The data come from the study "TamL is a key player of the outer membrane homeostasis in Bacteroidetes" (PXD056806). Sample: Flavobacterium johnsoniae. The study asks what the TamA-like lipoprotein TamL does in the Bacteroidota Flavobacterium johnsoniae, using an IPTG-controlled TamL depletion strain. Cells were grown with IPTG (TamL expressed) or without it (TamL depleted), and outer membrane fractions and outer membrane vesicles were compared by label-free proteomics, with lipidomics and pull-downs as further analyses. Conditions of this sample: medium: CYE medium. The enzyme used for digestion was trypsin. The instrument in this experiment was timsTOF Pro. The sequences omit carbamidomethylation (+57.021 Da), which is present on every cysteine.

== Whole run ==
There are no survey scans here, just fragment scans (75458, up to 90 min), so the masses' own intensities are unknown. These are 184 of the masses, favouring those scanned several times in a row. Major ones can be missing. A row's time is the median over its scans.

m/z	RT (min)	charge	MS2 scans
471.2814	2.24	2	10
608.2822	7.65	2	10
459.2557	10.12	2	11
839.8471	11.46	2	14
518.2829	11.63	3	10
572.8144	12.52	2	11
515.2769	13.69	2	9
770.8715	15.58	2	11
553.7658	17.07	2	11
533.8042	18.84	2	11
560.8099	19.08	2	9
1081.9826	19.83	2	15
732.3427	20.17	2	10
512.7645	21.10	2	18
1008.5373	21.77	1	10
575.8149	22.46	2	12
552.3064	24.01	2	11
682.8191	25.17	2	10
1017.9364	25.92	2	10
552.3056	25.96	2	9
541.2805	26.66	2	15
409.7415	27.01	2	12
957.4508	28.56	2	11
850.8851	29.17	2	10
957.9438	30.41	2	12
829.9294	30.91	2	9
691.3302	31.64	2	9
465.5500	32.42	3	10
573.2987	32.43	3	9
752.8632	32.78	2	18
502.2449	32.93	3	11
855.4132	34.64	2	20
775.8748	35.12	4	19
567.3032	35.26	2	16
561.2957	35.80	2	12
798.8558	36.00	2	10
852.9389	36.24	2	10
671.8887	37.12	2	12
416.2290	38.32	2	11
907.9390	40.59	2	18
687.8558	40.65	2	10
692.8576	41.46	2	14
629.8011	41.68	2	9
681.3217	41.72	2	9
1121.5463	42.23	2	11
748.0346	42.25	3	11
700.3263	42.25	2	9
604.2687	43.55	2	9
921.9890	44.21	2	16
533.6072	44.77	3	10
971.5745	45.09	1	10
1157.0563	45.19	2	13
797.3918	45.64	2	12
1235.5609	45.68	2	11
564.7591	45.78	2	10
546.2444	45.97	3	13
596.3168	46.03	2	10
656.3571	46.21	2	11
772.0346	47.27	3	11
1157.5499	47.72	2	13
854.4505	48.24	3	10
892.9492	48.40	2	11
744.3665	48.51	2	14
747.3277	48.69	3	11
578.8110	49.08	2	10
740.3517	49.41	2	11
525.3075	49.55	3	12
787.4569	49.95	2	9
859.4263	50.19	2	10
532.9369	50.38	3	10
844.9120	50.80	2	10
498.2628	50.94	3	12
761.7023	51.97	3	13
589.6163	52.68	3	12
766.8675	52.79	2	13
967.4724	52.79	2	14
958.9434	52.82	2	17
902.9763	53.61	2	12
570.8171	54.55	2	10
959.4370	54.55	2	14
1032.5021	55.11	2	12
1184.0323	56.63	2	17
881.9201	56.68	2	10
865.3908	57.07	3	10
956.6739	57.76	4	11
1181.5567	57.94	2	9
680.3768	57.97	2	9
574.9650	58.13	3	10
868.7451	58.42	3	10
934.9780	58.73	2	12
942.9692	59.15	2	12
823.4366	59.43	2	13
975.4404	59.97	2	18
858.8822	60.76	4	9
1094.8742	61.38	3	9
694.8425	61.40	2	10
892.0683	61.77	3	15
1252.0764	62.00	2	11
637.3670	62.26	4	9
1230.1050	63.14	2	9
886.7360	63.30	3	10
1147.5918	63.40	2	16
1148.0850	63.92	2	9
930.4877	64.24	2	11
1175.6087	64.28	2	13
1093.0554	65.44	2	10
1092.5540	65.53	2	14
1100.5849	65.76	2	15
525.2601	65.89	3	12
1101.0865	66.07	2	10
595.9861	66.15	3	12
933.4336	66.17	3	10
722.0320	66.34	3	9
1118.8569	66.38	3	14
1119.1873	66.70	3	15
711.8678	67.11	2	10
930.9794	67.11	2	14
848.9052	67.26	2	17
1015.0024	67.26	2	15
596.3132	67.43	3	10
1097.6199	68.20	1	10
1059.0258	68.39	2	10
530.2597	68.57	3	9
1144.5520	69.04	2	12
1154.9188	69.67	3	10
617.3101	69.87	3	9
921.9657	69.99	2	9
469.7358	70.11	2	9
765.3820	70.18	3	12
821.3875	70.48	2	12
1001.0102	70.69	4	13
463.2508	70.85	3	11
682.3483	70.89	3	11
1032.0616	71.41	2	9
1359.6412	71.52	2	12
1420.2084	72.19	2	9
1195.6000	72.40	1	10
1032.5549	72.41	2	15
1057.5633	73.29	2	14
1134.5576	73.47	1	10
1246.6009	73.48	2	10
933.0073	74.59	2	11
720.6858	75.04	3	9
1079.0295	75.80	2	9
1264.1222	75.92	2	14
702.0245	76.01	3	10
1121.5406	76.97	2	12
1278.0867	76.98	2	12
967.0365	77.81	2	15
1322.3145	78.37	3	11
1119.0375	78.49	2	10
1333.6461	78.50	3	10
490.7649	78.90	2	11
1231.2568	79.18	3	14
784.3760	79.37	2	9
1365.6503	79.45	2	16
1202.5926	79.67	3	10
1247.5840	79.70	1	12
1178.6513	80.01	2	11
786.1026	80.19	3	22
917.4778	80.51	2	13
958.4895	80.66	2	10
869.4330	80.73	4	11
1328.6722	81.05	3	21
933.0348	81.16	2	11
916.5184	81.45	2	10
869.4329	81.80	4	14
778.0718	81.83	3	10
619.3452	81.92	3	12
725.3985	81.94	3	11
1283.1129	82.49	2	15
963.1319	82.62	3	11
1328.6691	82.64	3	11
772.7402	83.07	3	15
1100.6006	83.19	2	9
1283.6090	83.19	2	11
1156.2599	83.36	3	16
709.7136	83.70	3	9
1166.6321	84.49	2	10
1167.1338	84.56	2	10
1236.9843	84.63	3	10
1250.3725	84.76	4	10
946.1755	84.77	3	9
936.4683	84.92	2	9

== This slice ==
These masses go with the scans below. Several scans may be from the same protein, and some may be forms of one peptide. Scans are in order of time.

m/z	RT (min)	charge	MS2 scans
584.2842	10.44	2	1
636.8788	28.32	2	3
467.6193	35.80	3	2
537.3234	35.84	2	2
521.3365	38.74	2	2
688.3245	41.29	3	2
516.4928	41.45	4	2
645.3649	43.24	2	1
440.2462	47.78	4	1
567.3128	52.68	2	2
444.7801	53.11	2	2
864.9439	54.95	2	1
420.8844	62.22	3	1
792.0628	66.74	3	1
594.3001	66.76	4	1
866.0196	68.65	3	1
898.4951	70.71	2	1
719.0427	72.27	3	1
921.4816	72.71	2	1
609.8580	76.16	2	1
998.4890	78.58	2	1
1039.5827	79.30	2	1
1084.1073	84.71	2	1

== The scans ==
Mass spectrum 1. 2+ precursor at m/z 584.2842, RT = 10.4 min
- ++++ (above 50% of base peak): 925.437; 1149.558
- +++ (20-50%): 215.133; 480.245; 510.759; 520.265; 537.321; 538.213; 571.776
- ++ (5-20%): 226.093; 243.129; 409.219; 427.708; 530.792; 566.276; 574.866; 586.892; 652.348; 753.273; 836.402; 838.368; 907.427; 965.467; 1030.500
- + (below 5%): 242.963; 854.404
Match: ELASDDKAYR
Reliability: secure, 99%
Fragment ions: y3 (409.219), y7 2+ (427.708), y9-H2O 2+ (510.759), y4 (537.321), y5 (652.348), y7-H2O (836.402), y7 (854.404), y8-H2O (907.427), y8 (925.437)

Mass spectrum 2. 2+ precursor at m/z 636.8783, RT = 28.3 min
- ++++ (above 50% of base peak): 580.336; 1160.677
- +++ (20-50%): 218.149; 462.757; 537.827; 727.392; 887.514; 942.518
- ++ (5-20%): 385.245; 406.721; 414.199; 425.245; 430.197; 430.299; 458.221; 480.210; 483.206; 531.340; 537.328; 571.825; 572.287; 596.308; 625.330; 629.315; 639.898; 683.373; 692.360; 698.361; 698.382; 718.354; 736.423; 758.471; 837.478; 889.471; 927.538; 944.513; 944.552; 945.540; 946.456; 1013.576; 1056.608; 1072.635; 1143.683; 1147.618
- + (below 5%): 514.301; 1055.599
Match: ISKGENLTVIAK
Reliability: secure, 99%
Fragment ions: y2 (218.149), y4 (430.299), internal ENLT (458.221), b9-H2O 2+ (462.757), y5 (531.340), y11-NH3 2+ (571.825), y11 2+ (580.336), b6 (629.315), y7 (758.471), y8 (887.514), b9 (942.518), y9 (944.552), b10 (1055.599), y10 (1072.635)

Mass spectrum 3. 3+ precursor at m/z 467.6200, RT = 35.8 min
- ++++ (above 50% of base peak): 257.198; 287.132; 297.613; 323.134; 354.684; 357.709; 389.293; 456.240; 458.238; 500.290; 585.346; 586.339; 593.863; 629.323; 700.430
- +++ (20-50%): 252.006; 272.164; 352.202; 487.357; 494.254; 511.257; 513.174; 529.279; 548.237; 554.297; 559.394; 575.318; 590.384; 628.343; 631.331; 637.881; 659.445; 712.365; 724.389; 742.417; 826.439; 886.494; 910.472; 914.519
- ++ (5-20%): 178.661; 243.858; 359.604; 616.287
Match: ISKGENLTVIAKK
Reliability: uncertain, 60%
Fragment ions: y2-H2O (257.198), b6 (629.323), y6 (659.445), b7-H2O (724.389), b7 (742.417), b8-NH3 (826.439)

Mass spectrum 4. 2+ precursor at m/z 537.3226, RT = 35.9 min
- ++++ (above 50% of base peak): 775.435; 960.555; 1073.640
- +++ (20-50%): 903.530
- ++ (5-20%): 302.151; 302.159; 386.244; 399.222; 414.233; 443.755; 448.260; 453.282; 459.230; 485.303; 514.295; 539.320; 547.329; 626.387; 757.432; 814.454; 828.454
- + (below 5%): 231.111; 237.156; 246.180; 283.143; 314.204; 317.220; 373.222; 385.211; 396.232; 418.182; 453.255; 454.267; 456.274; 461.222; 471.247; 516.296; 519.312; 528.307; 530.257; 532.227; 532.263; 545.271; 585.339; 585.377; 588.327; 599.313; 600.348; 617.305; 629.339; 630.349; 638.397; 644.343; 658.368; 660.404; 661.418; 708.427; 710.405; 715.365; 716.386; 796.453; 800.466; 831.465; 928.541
Match: IGKDIVMAVK
Reliability: secure, 99%
Fragment ions: y2 (246.180), internal VMA (302.151), y3 (317.220), b4-H2O (396.232), b4 (414.233), y8-NH3 2+ (443.755), y4 (448.260), y5 (547.329), b6 (626.387), y6 (660.404), b7 (757.432), y7 (775.435), a8 (800.466), b8 (828.454), y8 (903.530), y9 (960.555), prec (1073.640)

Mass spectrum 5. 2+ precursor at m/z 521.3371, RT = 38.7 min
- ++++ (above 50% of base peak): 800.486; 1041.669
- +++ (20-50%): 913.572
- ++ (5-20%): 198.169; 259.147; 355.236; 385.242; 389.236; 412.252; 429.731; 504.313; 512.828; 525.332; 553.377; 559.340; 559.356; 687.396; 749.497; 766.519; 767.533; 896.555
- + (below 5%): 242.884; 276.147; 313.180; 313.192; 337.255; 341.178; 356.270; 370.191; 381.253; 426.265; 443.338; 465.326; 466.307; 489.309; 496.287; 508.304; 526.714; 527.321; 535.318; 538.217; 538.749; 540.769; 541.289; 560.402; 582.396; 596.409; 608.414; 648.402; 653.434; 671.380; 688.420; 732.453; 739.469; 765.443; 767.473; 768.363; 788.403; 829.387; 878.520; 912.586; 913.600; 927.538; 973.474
Match: KLLQAVLEK
Reliability: secure, 99%
Fragment ions: b3-H2O (337.255), internal LLQ (355.236), y3 (389.236), internal LQAV (412.252), b4-H2O (465.326), b4-NH3 (466.307), prec-NH3 2+ (512.828), y5 (559.340), b6 (653.434), y6 (687.396), b7-NH3 (749.497), b7 (766.519), y7 (800.486), b8-NH3 (878.520), y8-NH3 (896.555), y8 (913.572), prec (1041.669)

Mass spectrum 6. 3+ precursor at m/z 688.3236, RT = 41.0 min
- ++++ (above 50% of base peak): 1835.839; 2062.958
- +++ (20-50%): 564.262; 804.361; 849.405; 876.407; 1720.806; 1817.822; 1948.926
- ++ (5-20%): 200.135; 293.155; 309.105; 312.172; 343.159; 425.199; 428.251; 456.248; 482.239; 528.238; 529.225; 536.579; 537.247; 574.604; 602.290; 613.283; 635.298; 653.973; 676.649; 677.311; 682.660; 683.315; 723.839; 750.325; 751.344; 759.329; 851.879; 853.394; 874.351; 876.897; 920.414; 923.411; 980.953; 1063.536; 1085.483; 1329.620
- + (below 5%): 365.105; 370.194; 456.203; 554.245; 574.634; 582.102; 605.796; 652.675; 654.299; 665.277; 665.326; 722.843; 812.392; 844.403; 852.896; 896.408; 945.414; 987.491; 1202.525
Match: NIDLYDHETIVDAHDHR
Reliability: secure, 99%
Fragment ions: a2 (200.135), y2 (312.172), b3 (343.159), y7 2+ (425.199), a4 (428.251), b4 (456.248), y4 (564.262), b5-NH3 (602.290), y5 (635.298), y11 2+ (665.326), prec-NH3 3+ (682.660), y12 2+ (722.843), y6 (750.325), y13 2+ (804.361), y7 (849.405), b7-H2O (853.394), b15 2+ (876.407), y9 (1063.536), y11 (1329.620), y14 (1720.806), y15-H2O (1817.822), y15 (1835.839), y16 (1948.926), prec (2062.958)

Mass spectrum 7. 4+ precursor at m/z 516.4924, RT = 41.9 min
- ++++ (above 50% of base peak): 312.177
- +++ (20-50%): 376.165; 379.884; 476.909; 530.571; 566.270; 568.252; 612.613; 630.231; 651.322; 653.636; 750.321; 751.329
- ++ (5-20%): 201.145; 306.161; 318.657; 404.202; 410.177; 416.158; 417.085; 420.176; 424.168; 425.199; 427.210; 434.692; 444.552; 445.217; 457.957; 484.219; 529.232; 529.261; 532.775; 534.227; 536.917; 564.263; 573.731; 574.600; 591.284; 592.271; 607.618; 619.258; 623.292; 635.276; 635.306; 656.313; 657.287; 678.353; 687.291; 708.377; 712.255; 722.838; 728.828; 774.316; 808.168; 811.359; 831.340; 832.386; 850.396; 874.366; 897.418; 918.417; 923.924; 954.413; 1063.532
Same neutral mass as scan 6, in a different charge state. Recurring here: scan 6's y2, y4, y5, y6, y7 2+, y9 and y12 2+.
Match: NIDLYDHETIVDAHDHR
Reliability: secure, 99%
Fragment ions: y2 (312.177), y3-NH3 (410.177), internal YDH (416.158), y7 2+ (425.199), y3 (427.210), y4 (564.263), y15 3+ (612.613), y5 (635.306), y11-H2O 2+ (656.313), y12 2+ (722.838), y6 (750.321), y7-NH3 (832.386), y15 2+ (918.417), y9 (1063.532)

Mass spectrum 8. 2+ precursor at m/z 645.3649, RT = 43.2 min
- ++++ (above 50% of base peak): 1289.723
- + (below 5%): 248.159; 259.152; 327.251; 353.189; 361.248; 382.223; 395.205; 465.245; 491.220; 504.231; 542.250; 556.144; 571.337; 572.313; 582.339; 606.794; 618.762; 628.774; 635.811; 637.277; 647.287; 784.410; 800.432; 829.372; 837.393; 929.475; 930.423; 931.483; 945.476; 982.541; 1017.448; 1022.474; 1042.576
Match: RVVFSPNELTK
Reliability: probable, 90%
Fragment ions: y2 (248.159), a3 (327.251), y3 (361.248), b8 2+ (465.245), b5-H2O (571.337), b10 2+ (572.313), b7 (800.432), b8 (929.475), b9 (1042.576), prec (1289.723)

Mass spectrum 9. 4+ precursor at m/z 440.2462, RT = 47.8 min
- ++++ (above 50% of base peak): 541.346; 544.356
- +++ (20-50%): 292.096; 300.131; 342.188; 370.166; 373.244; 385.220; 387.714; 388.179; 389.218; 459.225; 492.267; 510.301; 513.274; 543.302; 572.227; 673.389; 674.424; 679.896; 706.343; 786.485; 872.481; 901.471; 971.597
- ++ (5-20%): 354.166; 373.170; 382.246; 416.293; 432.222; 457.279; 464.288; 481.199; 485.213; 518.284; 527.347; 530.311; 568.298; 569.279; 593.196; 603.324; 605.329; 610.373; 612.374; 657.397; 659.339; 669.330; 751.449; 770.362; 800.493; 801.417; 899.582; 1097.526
Match: AESLSGKDALIEQLKR
Reliability: probable, 90%
Fragment ions: y3 (416.293), b11 2+ (543.302), y4 (544.356), y5 (673.389), b8-H2O (770.362), y6 (786.485), y7 (899.582)

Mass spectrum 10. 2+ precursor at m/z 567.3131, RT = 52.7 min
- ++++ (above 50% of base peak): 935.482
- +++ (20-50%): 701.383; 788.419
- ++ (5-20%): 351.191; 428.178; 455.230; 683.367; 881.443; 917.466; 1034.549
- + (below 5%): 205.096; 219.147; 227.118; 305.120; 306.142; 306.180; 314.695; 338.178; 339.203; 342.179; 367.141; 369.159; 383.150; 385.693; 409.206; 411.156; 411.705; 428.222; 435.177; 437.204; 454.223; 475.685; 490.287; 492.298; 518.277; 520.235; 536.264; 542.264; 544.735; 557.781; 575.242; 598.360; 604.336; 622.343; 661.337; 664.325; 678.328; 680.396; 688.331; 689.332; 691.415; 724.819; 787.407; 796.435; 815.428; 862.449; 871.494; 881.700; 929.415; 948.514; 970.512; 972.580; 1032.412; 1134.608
Match: VVFSPNELTK
Reliability: secure, 99%
Fragment ions: y6 2+ (351.191), internal SPNE (428.178), y4 (490.287), y5 (604.336), y6-H2O (683.367), y6 (701.383), y7 (788.419), y8-H2O (917.466), y8 (935.482), y9 (1034.549)

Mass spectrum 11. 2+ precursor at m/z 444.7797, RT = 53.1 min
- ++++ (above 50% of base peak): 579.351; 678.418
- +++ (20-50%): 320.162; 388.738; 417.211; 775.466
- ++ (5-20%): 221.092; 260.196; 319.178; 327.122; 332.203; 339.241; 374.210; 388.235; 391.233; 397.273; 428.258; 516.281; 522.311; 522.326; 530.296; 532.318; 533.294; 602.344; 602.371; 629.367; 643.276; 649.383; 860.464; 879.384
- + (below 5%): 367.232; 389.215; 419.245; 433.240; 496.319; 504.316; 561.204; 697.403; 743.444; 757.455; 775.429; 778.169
Match: LPVGYVLK
Reliability: secure, 99%
Fragment ions: internal GY (221.092), y2 (260.196), internal VGY (320.162), b4 (367.232), y7 2+ (388.235), internal PVGY (417.211), internal GYVL (433.240), y4-H2O (504.316), internal PVGYV (516.281), y4 (522.326), b5 (530.296), y5 (579.351), b6 (629.367), y6 (678.418), y7 (775.466)

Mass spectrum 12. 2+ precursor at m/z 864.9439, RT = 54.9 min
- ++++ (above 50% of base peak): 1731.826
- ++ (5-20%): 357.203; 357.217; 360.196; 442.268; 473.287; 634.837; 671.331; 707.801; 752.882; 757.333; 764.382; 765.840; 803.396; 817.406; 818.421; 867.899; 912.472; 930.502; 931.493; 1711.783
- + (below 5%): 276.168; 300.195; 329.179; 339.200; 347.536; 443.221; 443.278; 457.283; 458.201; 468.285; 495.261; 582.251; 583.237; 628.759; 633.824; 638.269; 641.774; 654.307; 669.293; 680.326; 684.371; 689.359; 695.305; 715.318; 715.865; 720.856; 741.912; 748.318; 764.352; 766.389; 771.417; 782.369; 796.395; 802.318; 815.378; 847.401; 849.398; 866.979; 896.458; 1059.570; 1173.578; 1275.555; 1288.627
Match: LSQLNDQIQDTINAR
Reliability: secure, 99%
Fragment ions: b3 (329.179), y3 (360.196), b4 (442.268), y4 (473.287), b6-NH3 (654.307), b6 (671.331), y6 (689.359), b7-NH3 (782.369), y7 (817.406), b8 (912.472), y8 (930.502), y10 (1173.578)

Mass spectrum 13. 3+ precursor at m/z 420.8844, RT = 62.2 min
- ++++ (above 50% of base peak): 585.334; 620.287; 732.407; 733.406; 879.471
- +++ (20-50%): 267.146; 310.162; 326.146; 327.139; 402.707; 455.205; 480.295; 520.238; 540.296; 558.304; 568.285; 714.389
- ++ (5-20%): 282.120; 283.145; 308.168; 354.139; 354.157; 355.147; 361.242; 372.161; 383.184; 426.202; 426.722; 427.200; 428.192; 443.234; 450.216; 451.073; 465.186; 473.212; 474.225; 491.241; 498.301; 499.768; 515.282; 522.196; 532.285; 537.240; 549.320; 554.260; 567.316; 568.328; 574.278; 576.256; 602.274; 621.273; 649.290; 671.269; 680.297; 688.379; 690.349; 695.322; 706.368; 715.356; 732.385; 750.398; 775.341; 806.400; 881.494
Match: AYFFFSHTIK
Reliability: secure, 99%
Fragment ions: internal SHT (326.146), y3 (361.242), internal FSHT (473.212), y4-H2O (480.295), y4 (498.301), y5-H2O (567.316), y5 (585.334), y6-H2O (714.389), y6 (732.407), y7 (879.471)

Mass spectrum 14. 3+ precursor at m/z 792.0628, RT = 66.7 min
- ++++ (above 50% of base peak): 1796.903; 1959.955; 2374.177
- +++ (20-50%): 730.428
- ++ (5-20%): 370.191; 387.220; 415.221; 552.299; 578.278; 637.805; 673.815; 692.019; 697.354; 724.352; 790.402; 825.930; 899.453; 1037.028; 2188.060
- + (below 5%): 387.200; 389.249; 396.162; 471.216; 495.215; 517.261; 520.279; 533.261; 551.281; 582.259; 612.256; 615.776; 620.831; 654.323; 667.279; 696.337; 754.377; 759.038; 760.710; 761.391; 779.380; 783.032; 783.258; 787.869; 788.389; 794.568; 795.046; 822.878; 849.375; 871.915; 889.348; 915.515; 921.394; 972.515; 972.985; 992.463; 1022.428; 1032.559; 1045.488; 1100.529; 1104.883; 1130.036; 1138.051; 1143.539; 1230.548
Match: VSDIYFAGHFHANNAPMILTR
Reliability: secure, 99%
Fragment ions: a4 (387.220), y3 (389.249), b4 (415.221), b5 (578.278), b11 2+ (637.805), y6 (730.428), y20 3+ (759.038), y13 2+ (761.391), b15 2+ (822.878), y8 (915.515), y18 2+ (1037.028), b20 2+ (1100.529), y20 2+ (1138.051), y16 (1796.903), y17 (1959.955), y19 (2188.060), prec (2374.177)

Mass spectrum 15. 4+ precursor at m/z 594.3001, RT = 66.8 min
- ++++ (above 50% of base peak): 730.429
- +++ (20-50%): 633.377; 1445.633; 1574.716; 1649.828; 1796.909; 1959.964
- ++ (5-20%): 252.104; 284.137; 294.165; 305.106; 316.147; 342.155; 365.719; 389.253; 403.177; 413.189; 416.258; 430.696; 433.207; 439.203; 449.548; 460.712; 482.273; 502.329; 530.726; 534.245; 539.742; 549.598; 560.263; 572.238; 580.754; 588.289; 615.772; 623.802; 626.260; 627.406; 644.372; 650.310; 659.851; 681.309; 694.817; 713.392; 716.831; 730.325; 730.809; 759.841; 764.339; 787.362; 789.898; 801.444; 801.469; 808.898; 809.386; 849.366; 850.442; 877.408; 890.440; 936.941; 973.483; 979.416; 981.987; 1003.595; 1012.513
The same neutral mass as scan 14, in a different charge state and at about the same time. The peaks in common include that scan's y3, y6, y16 and y17.
Match: VSDIYFAGHFHANNAPMILTR
Reliability: probable, 90%
Fragment ions: internal GHF (342.155), y6 2+ (365.719), y3 (389.253), y4 (502.329), b5-H2O (560.263), y5 (633.377), y6-NH3 (713.392), y6 (730.429), b14 2+ (787.362), y14 2+ (789.898), y7 (801.469), y16-NH3 2+ (890.440), b17 2+ (936.941), y9-NH3 (1012.513), y15 (1649.828), y16 (1796.909), y17 (1959.964)

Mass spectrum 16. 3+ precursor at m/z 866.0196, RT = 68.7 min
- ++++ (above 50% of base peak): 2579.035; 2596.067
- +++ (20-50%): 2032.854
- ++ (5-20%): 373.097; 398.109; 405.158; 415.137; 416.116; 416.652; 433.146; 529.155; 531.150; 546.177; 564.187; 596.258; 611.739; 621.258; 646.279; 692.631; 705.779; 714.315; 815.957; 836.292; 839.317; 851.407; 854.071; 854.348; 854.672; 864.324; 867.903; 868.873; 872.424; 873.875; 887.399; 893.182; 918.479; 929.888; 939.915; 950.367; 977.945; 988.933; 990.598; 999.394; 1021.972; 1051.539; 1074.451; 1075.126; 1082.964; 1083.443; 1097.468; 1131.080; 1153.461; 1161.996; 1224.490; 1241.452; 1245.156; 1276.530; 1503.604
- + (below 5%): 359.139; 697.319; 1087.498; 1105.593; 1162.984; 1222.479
Match: CNGTMGTQGSVEFMFDHTCNFR
Reliability: probable, 90%
Fragment ions: b4-H2O (415.137), b4-NH3 (416.116), b4 (433.146), b5-H2O (546.177), b5 (564.187), y4 (596.258), y14 2+ (873.875), b17 2+ (950.367), b12 (1222.479), y11 (1503.604), y17 (2032.854)

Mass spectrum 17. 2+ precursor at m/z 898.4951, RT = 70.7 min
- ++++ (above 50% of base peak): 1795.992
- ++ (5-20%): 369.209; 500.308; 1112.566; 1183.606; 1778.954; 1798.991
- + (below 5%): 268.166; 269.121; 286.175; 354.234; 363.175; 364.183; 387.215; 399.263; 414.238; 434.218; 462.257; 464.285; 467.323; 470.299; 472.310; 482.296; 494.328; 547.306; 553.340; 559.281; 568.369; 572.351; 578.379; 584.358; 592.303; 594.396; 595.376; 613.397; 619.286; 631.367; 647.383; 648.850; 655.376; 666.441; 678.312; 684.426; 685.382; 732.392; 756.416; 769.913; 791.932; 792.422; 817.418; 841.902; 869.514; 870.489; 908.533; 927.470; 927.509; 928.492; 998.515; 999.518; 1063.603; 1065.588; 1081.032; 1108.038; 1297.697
Match: LTALTLANAGHSVIAGMR
Reliability: secure, 99%
Fragment ions: b3-H2O (268.166), b3 (286.175), y3 (363.175), b4 (399.263), y4 (434.218), a5 (472.310), b5-H2O (482.296), b5 (500.308), y5 (547.306), y12 2+ (592.303), b6-H2O (595.376), b6 (613.397), y13 2+ (648.850), b7 (684.426), b9 (869.514), b10-H2O (908.533), y9 (927.470), y10 (998.515), b11 (1063.603), y11 (1112.566), y12 (1183.606), prec (1795.992)

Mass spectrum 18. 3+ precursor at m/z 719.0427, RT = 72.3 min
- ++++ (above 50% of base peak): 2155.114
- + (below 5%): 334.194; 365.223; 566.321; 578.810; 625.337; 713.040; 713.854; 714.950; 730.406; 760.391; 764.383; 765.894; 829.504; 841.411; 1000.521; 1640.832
Match: SADKIITVGDKWTDFMISK
Reliability: probable, 90%
Fragment ions: y5 (625.337), prec-H2O 3+ (713.040), y12 2+ (713.854), y13 2+ (764.383), b14 2+ (765.894), y7 (841.411), b10 (1000.521), y14 (1640.832), prec (2155.114)

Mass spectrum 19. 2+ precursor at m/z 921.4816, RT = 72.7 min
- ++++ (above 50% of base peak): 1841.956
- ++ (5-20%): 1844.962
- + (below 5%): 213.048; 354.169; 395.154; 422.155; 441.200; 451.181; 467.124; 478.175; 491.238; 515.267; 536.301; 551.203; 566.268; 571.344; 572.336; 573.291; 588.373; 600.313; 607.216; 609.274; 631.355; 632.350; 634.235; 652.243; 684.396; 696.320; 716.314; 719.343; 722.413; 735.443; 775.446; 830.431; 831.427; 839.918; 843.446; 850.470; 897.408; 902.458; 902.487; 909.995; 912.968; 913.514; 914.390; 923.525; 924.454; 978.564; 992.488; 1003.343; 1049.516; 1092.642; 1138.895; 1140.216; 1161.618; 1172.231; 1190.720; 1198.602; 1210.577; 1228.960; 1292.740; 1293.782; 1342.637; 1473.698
Match: YEEETVLKDFSLQIK
Reliability: probable, 90%
Fragment ions: b3 (422.155), b4 (551.203), y5-NH3 (571.344), y5 (588.373), b5-H2O (634.235), b5 (652.243), b12-NH3 2+ (719.343), y6 (735.443), y14-NH3 2+ (831.427), b14-NH3 2+ (839.918), y7 (850.470), prec-NH3 2+ (912.968), y8 (978.564), b8 (992.488), y10 (1190.720), prec (1841.956)

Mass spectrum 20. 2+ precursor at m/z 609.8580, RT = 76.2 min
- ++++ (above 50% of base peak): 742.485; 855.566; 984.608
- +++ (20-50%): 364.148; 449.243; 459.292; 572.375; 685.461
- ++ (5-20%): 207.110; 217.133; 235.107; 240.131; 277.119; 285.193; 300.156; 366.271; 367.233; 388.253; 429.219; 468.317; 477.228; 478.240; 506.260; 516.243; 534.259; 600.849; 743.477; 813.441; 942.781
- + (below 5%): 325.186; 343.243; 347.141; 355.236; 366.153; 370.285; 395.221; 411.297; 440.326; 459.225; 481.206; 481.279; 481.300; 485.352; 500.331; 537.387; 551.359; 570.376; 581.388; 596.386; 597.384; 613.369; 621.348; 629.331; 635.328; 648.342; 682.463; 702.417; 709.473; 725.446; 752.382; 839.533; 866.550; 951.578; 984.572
Match: SFELGILALQK
Reliability: secure, 99%
Fragment ions: a2 (207.110), b2 (235.107), internal FE (277.119), internal ELG (300.156), internal GILA (355.236), b3 (364.148), y3 (388.253), internal ILAL (411.297), b4-H2O (459.225), y4 (459.292), b4 (477.228), a5 (506.260), b5-H2O (516.243), b5 (534.259), y5 (572.375), prec-H2O 2+ (600.849), b6-H2O (629.331), y6 (685.461), y7-NH3 (725.446), y7 (742.485), b8-H2O (813.441), y8 (855.566), y9 (984.608)

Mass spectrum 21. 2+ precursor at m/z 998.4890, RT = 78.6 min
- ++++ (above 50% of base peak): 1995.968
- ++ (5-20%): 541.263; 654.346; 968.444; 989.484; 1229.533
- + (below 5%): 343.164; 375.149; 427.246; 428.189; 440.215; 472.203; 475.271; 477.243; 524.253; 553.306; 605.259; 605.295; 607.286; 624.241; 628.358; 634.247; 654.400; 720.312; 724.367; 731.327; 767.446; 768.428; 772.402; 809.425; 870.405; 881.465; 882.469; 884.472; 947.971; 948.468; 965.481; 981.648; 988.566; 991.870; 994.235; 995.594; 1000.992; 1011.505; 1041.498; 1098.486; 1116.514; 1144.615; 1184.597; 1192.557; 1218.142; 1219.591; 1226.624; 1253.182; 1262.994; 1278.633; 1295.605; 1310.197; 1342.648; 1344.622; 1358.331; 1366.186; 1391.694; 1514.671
Match: TPNIDIINFTFDESVDR
Reliability: secure, 99%
Fragment ions: internal NID (343.164), internal PNID (440.215), b5 (541.263), y5 (605.295), b6 (654.346), y6 (720.312), b7 (767.446), b8 (881.465), y16 2+ (947.971), y16 2+ M+1 (948.468), y8 (968.444), prec-H2O 2+ (989.484), b9-NH3 (1011.505), y9-NH3 (1098.486), y10 (1229.533), y11 (1342.648), b12 (1391.694), prec (1995.968)

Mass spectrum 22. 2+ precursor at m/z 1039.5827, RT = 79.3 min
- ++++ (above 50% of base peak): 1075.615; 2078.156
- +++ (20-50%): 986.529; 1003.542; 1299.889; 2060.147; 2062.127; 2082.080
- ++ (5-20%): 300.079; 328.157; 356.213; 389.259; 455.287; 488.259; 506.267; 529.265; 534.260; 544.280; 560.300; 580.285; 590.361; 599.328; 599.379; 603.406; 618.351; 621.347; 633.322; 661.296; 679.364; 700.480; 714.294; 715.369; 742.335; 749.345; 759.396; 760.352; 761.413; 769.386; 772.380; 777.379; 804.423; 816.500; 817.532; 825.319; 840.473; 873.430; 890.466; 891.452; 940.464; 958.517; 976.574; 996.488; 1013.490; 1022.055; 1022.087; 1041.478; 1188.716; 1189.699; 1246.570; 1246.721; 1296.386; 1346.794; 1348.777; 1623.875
Match: LIEVYNTGIPYDVIVITR
Reliability: probable, 90%
Fragment ions: b3 (356.213), b4 (455.287), b5 (618.351), y6 (700.480), b6-NH3 (715.369), b8-NH3 (873.430), b8 (890.466), b9-NH3 (986.529), b9 (1003.542), y9 (1075.615), y10 (1188.716), y12 (1346.794), y14 (1623.875), prec (2078.156)

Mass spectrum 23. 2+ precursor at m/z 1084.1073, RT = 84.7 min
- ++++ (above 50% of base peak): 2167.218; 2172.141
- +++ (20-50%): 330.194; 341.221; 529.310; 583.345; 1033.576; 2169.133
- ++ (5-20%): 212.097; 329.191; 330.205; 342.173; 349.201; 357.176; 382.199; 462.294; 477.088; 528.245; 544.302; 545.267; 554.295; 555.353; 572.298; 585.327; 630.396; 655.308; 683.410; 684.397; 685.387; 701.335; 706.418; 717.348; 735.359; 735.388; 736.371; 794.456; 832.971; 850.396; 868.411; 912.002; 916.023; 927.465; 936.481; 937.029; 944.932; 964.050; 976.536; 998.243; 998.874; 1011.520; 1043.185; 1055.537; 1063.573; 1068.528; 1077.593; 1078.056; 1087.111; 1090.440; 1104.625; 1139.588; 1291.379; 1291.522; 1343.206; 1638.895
Match: GALVIETPQQFLELVSLPGR
Reliability: probable, 90%
Fragment ions: y3 (329.191), b4 (341.221), y5 (529.310), a6 (555.353), b6 (583.345), b7 (684.397), y12-NH3 2+ (685.387), b15 (1638.895), prec (2167.218)

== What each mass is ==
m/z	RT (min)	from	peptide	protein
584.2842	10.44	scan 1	ELASDDKAYR	Response regulator receiver domain-containing protein (A0A1M5SPD1)
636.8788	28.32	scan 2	ISKGENLTVIAK	NLP/P60 protein peptidase family C40 (A5FIH4)
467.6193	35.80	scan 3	ISKGENLTVIAKK (uncertain)	NLP/P60 protein peptidase family C40 (A5FIH4), if the peptide is right
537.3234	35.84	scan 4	IGKDIVMAVK	Fjoh_2560
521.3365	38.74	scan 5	KLLQAVLEK	Saccharopine dehydrogenase [NAD(+), L-lysine-forming] (A5FAH7)
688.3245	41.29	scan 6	NIDLYDHETIVDAHDHR	Saccharopine dehydrogenase [NAD(+), L-lysine-forming] (A5FAH7)
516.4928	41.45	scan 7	NIDLYDHETIVDAHDHR	Saccharopine dehydrogenase [NAD(+), L-lysine-forming] (A5FAH7)
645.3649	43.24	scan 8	RVVFSPNELTK	Saccharopine dehydrogenase [NAD(+), L-lysine-forming] (A5FAH7)
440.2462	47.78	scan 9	AESLSGKDALIEQLKR	Saccharopine dehydrogenase [NAD(+), L-lysine-forming] (A5FAH7)
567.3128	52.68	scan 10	VVFSPNELTK	Saccharopine dehydrogenase [NAD(+), L-lysine-forming] (A5FAH7)
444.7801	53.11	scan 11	LPVGYVLK	NLP/P60 protein peptidase family C40 (A5FIH4)
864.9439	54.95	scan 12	LSQLNDQIQDTINAR	Exodeoxyribonuclease 7 large subunit (A5FDD2)
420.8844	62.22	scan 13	AYFFFSHTIK	Saccharopine dehydrogenase [NAD(+), L-lysine-forming] (A5FAH7)
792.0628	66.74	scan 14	VSDIYFAGHFHANNAPMILTR	Saccharopine dehydrogenase [NAD(+), L-lysine-forming] (A5FAH7)
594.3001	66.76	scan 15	VSDIYFAGHFHANNAPMILTR	Saccharopine dehydrogenase [NAD(+), L-lysine-forming] (A5FAH7)
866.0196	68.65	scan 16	CNGTMGTQGSVEFMFDHTCNFR	Fjoh_2560
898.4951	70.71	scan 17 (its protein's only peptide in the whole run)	LTALTLANAGHSVIAGMR	NADP-dependent 3-hydroxy acid dehydrogenase YdfG (A0A1M5N215) (rests on one peptide)
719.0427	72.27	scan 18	SADKIITVGDKWTDFMISK	Cytochrome c biogenesis protein, transmembrane region (A5FHZ7)
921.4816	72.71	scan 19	YEEETVLKDFSLQIK	ATP-binding cassette, subfamily B, MsbA (A0A1M5KJ47)
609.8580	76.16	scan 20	SFELGILALQK	Exodeoxyribonuclease 7 large subunit (A5FDD2)
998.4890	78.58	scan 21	TPNIDIINFTFDESVDR	RagB/SusD domain protein (A5FDB1)
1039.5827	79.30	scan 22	LIEVYNTGIPYDVIVITR	Exodeoxyribonuclease 7 large subunit (A5FDD2)
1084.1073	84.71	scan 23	GALVIETPQQFLELVSLPGR	RagB/SusD domain protein (A5FDB1)

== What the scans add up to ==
- Scans 2 and 11: 2 peptides of NLP/P60 protein peptidase family C40 (Fjoh_1954, A5FIH4). These scans cover residues 27-38 and 199-206 of its 384 residues. Scan 3 may belong here too.
- Scans 4 and 16: 2 peptides of Probable transcriptional regulatory protein Fjoh_2560 (Fjoh_2560, A5FGS7). These scans cover residues 26-35 and 117-138 of its 237 residues.
- Scans 5, 6, 7, 8, 9, 10, 13, 14 and 15: 7 peptides of Saccharopine dehydrogenase [NAD(+), L-lysine-forming] (Fjoh_4787, A5FAH7). These scans cover residues 16-26, 84-93, 100-125, 157-172 and 258-278 of its 400 residues.
- Scans 12, 20 and 22: 3 peptides of Exodeoxyribonuclease 7 large subunit (Fjoh_3775, A5FDD2). These scans cover residues 9-23, 214-231 and 295-305 of its 478 residues.
- Scans 21 and 23: 2 peptides of RagB/SusD domain protein (Fjoh_3801, A5FDB1). These scans cover residues 29-48 and 73-89 of its 474 residues.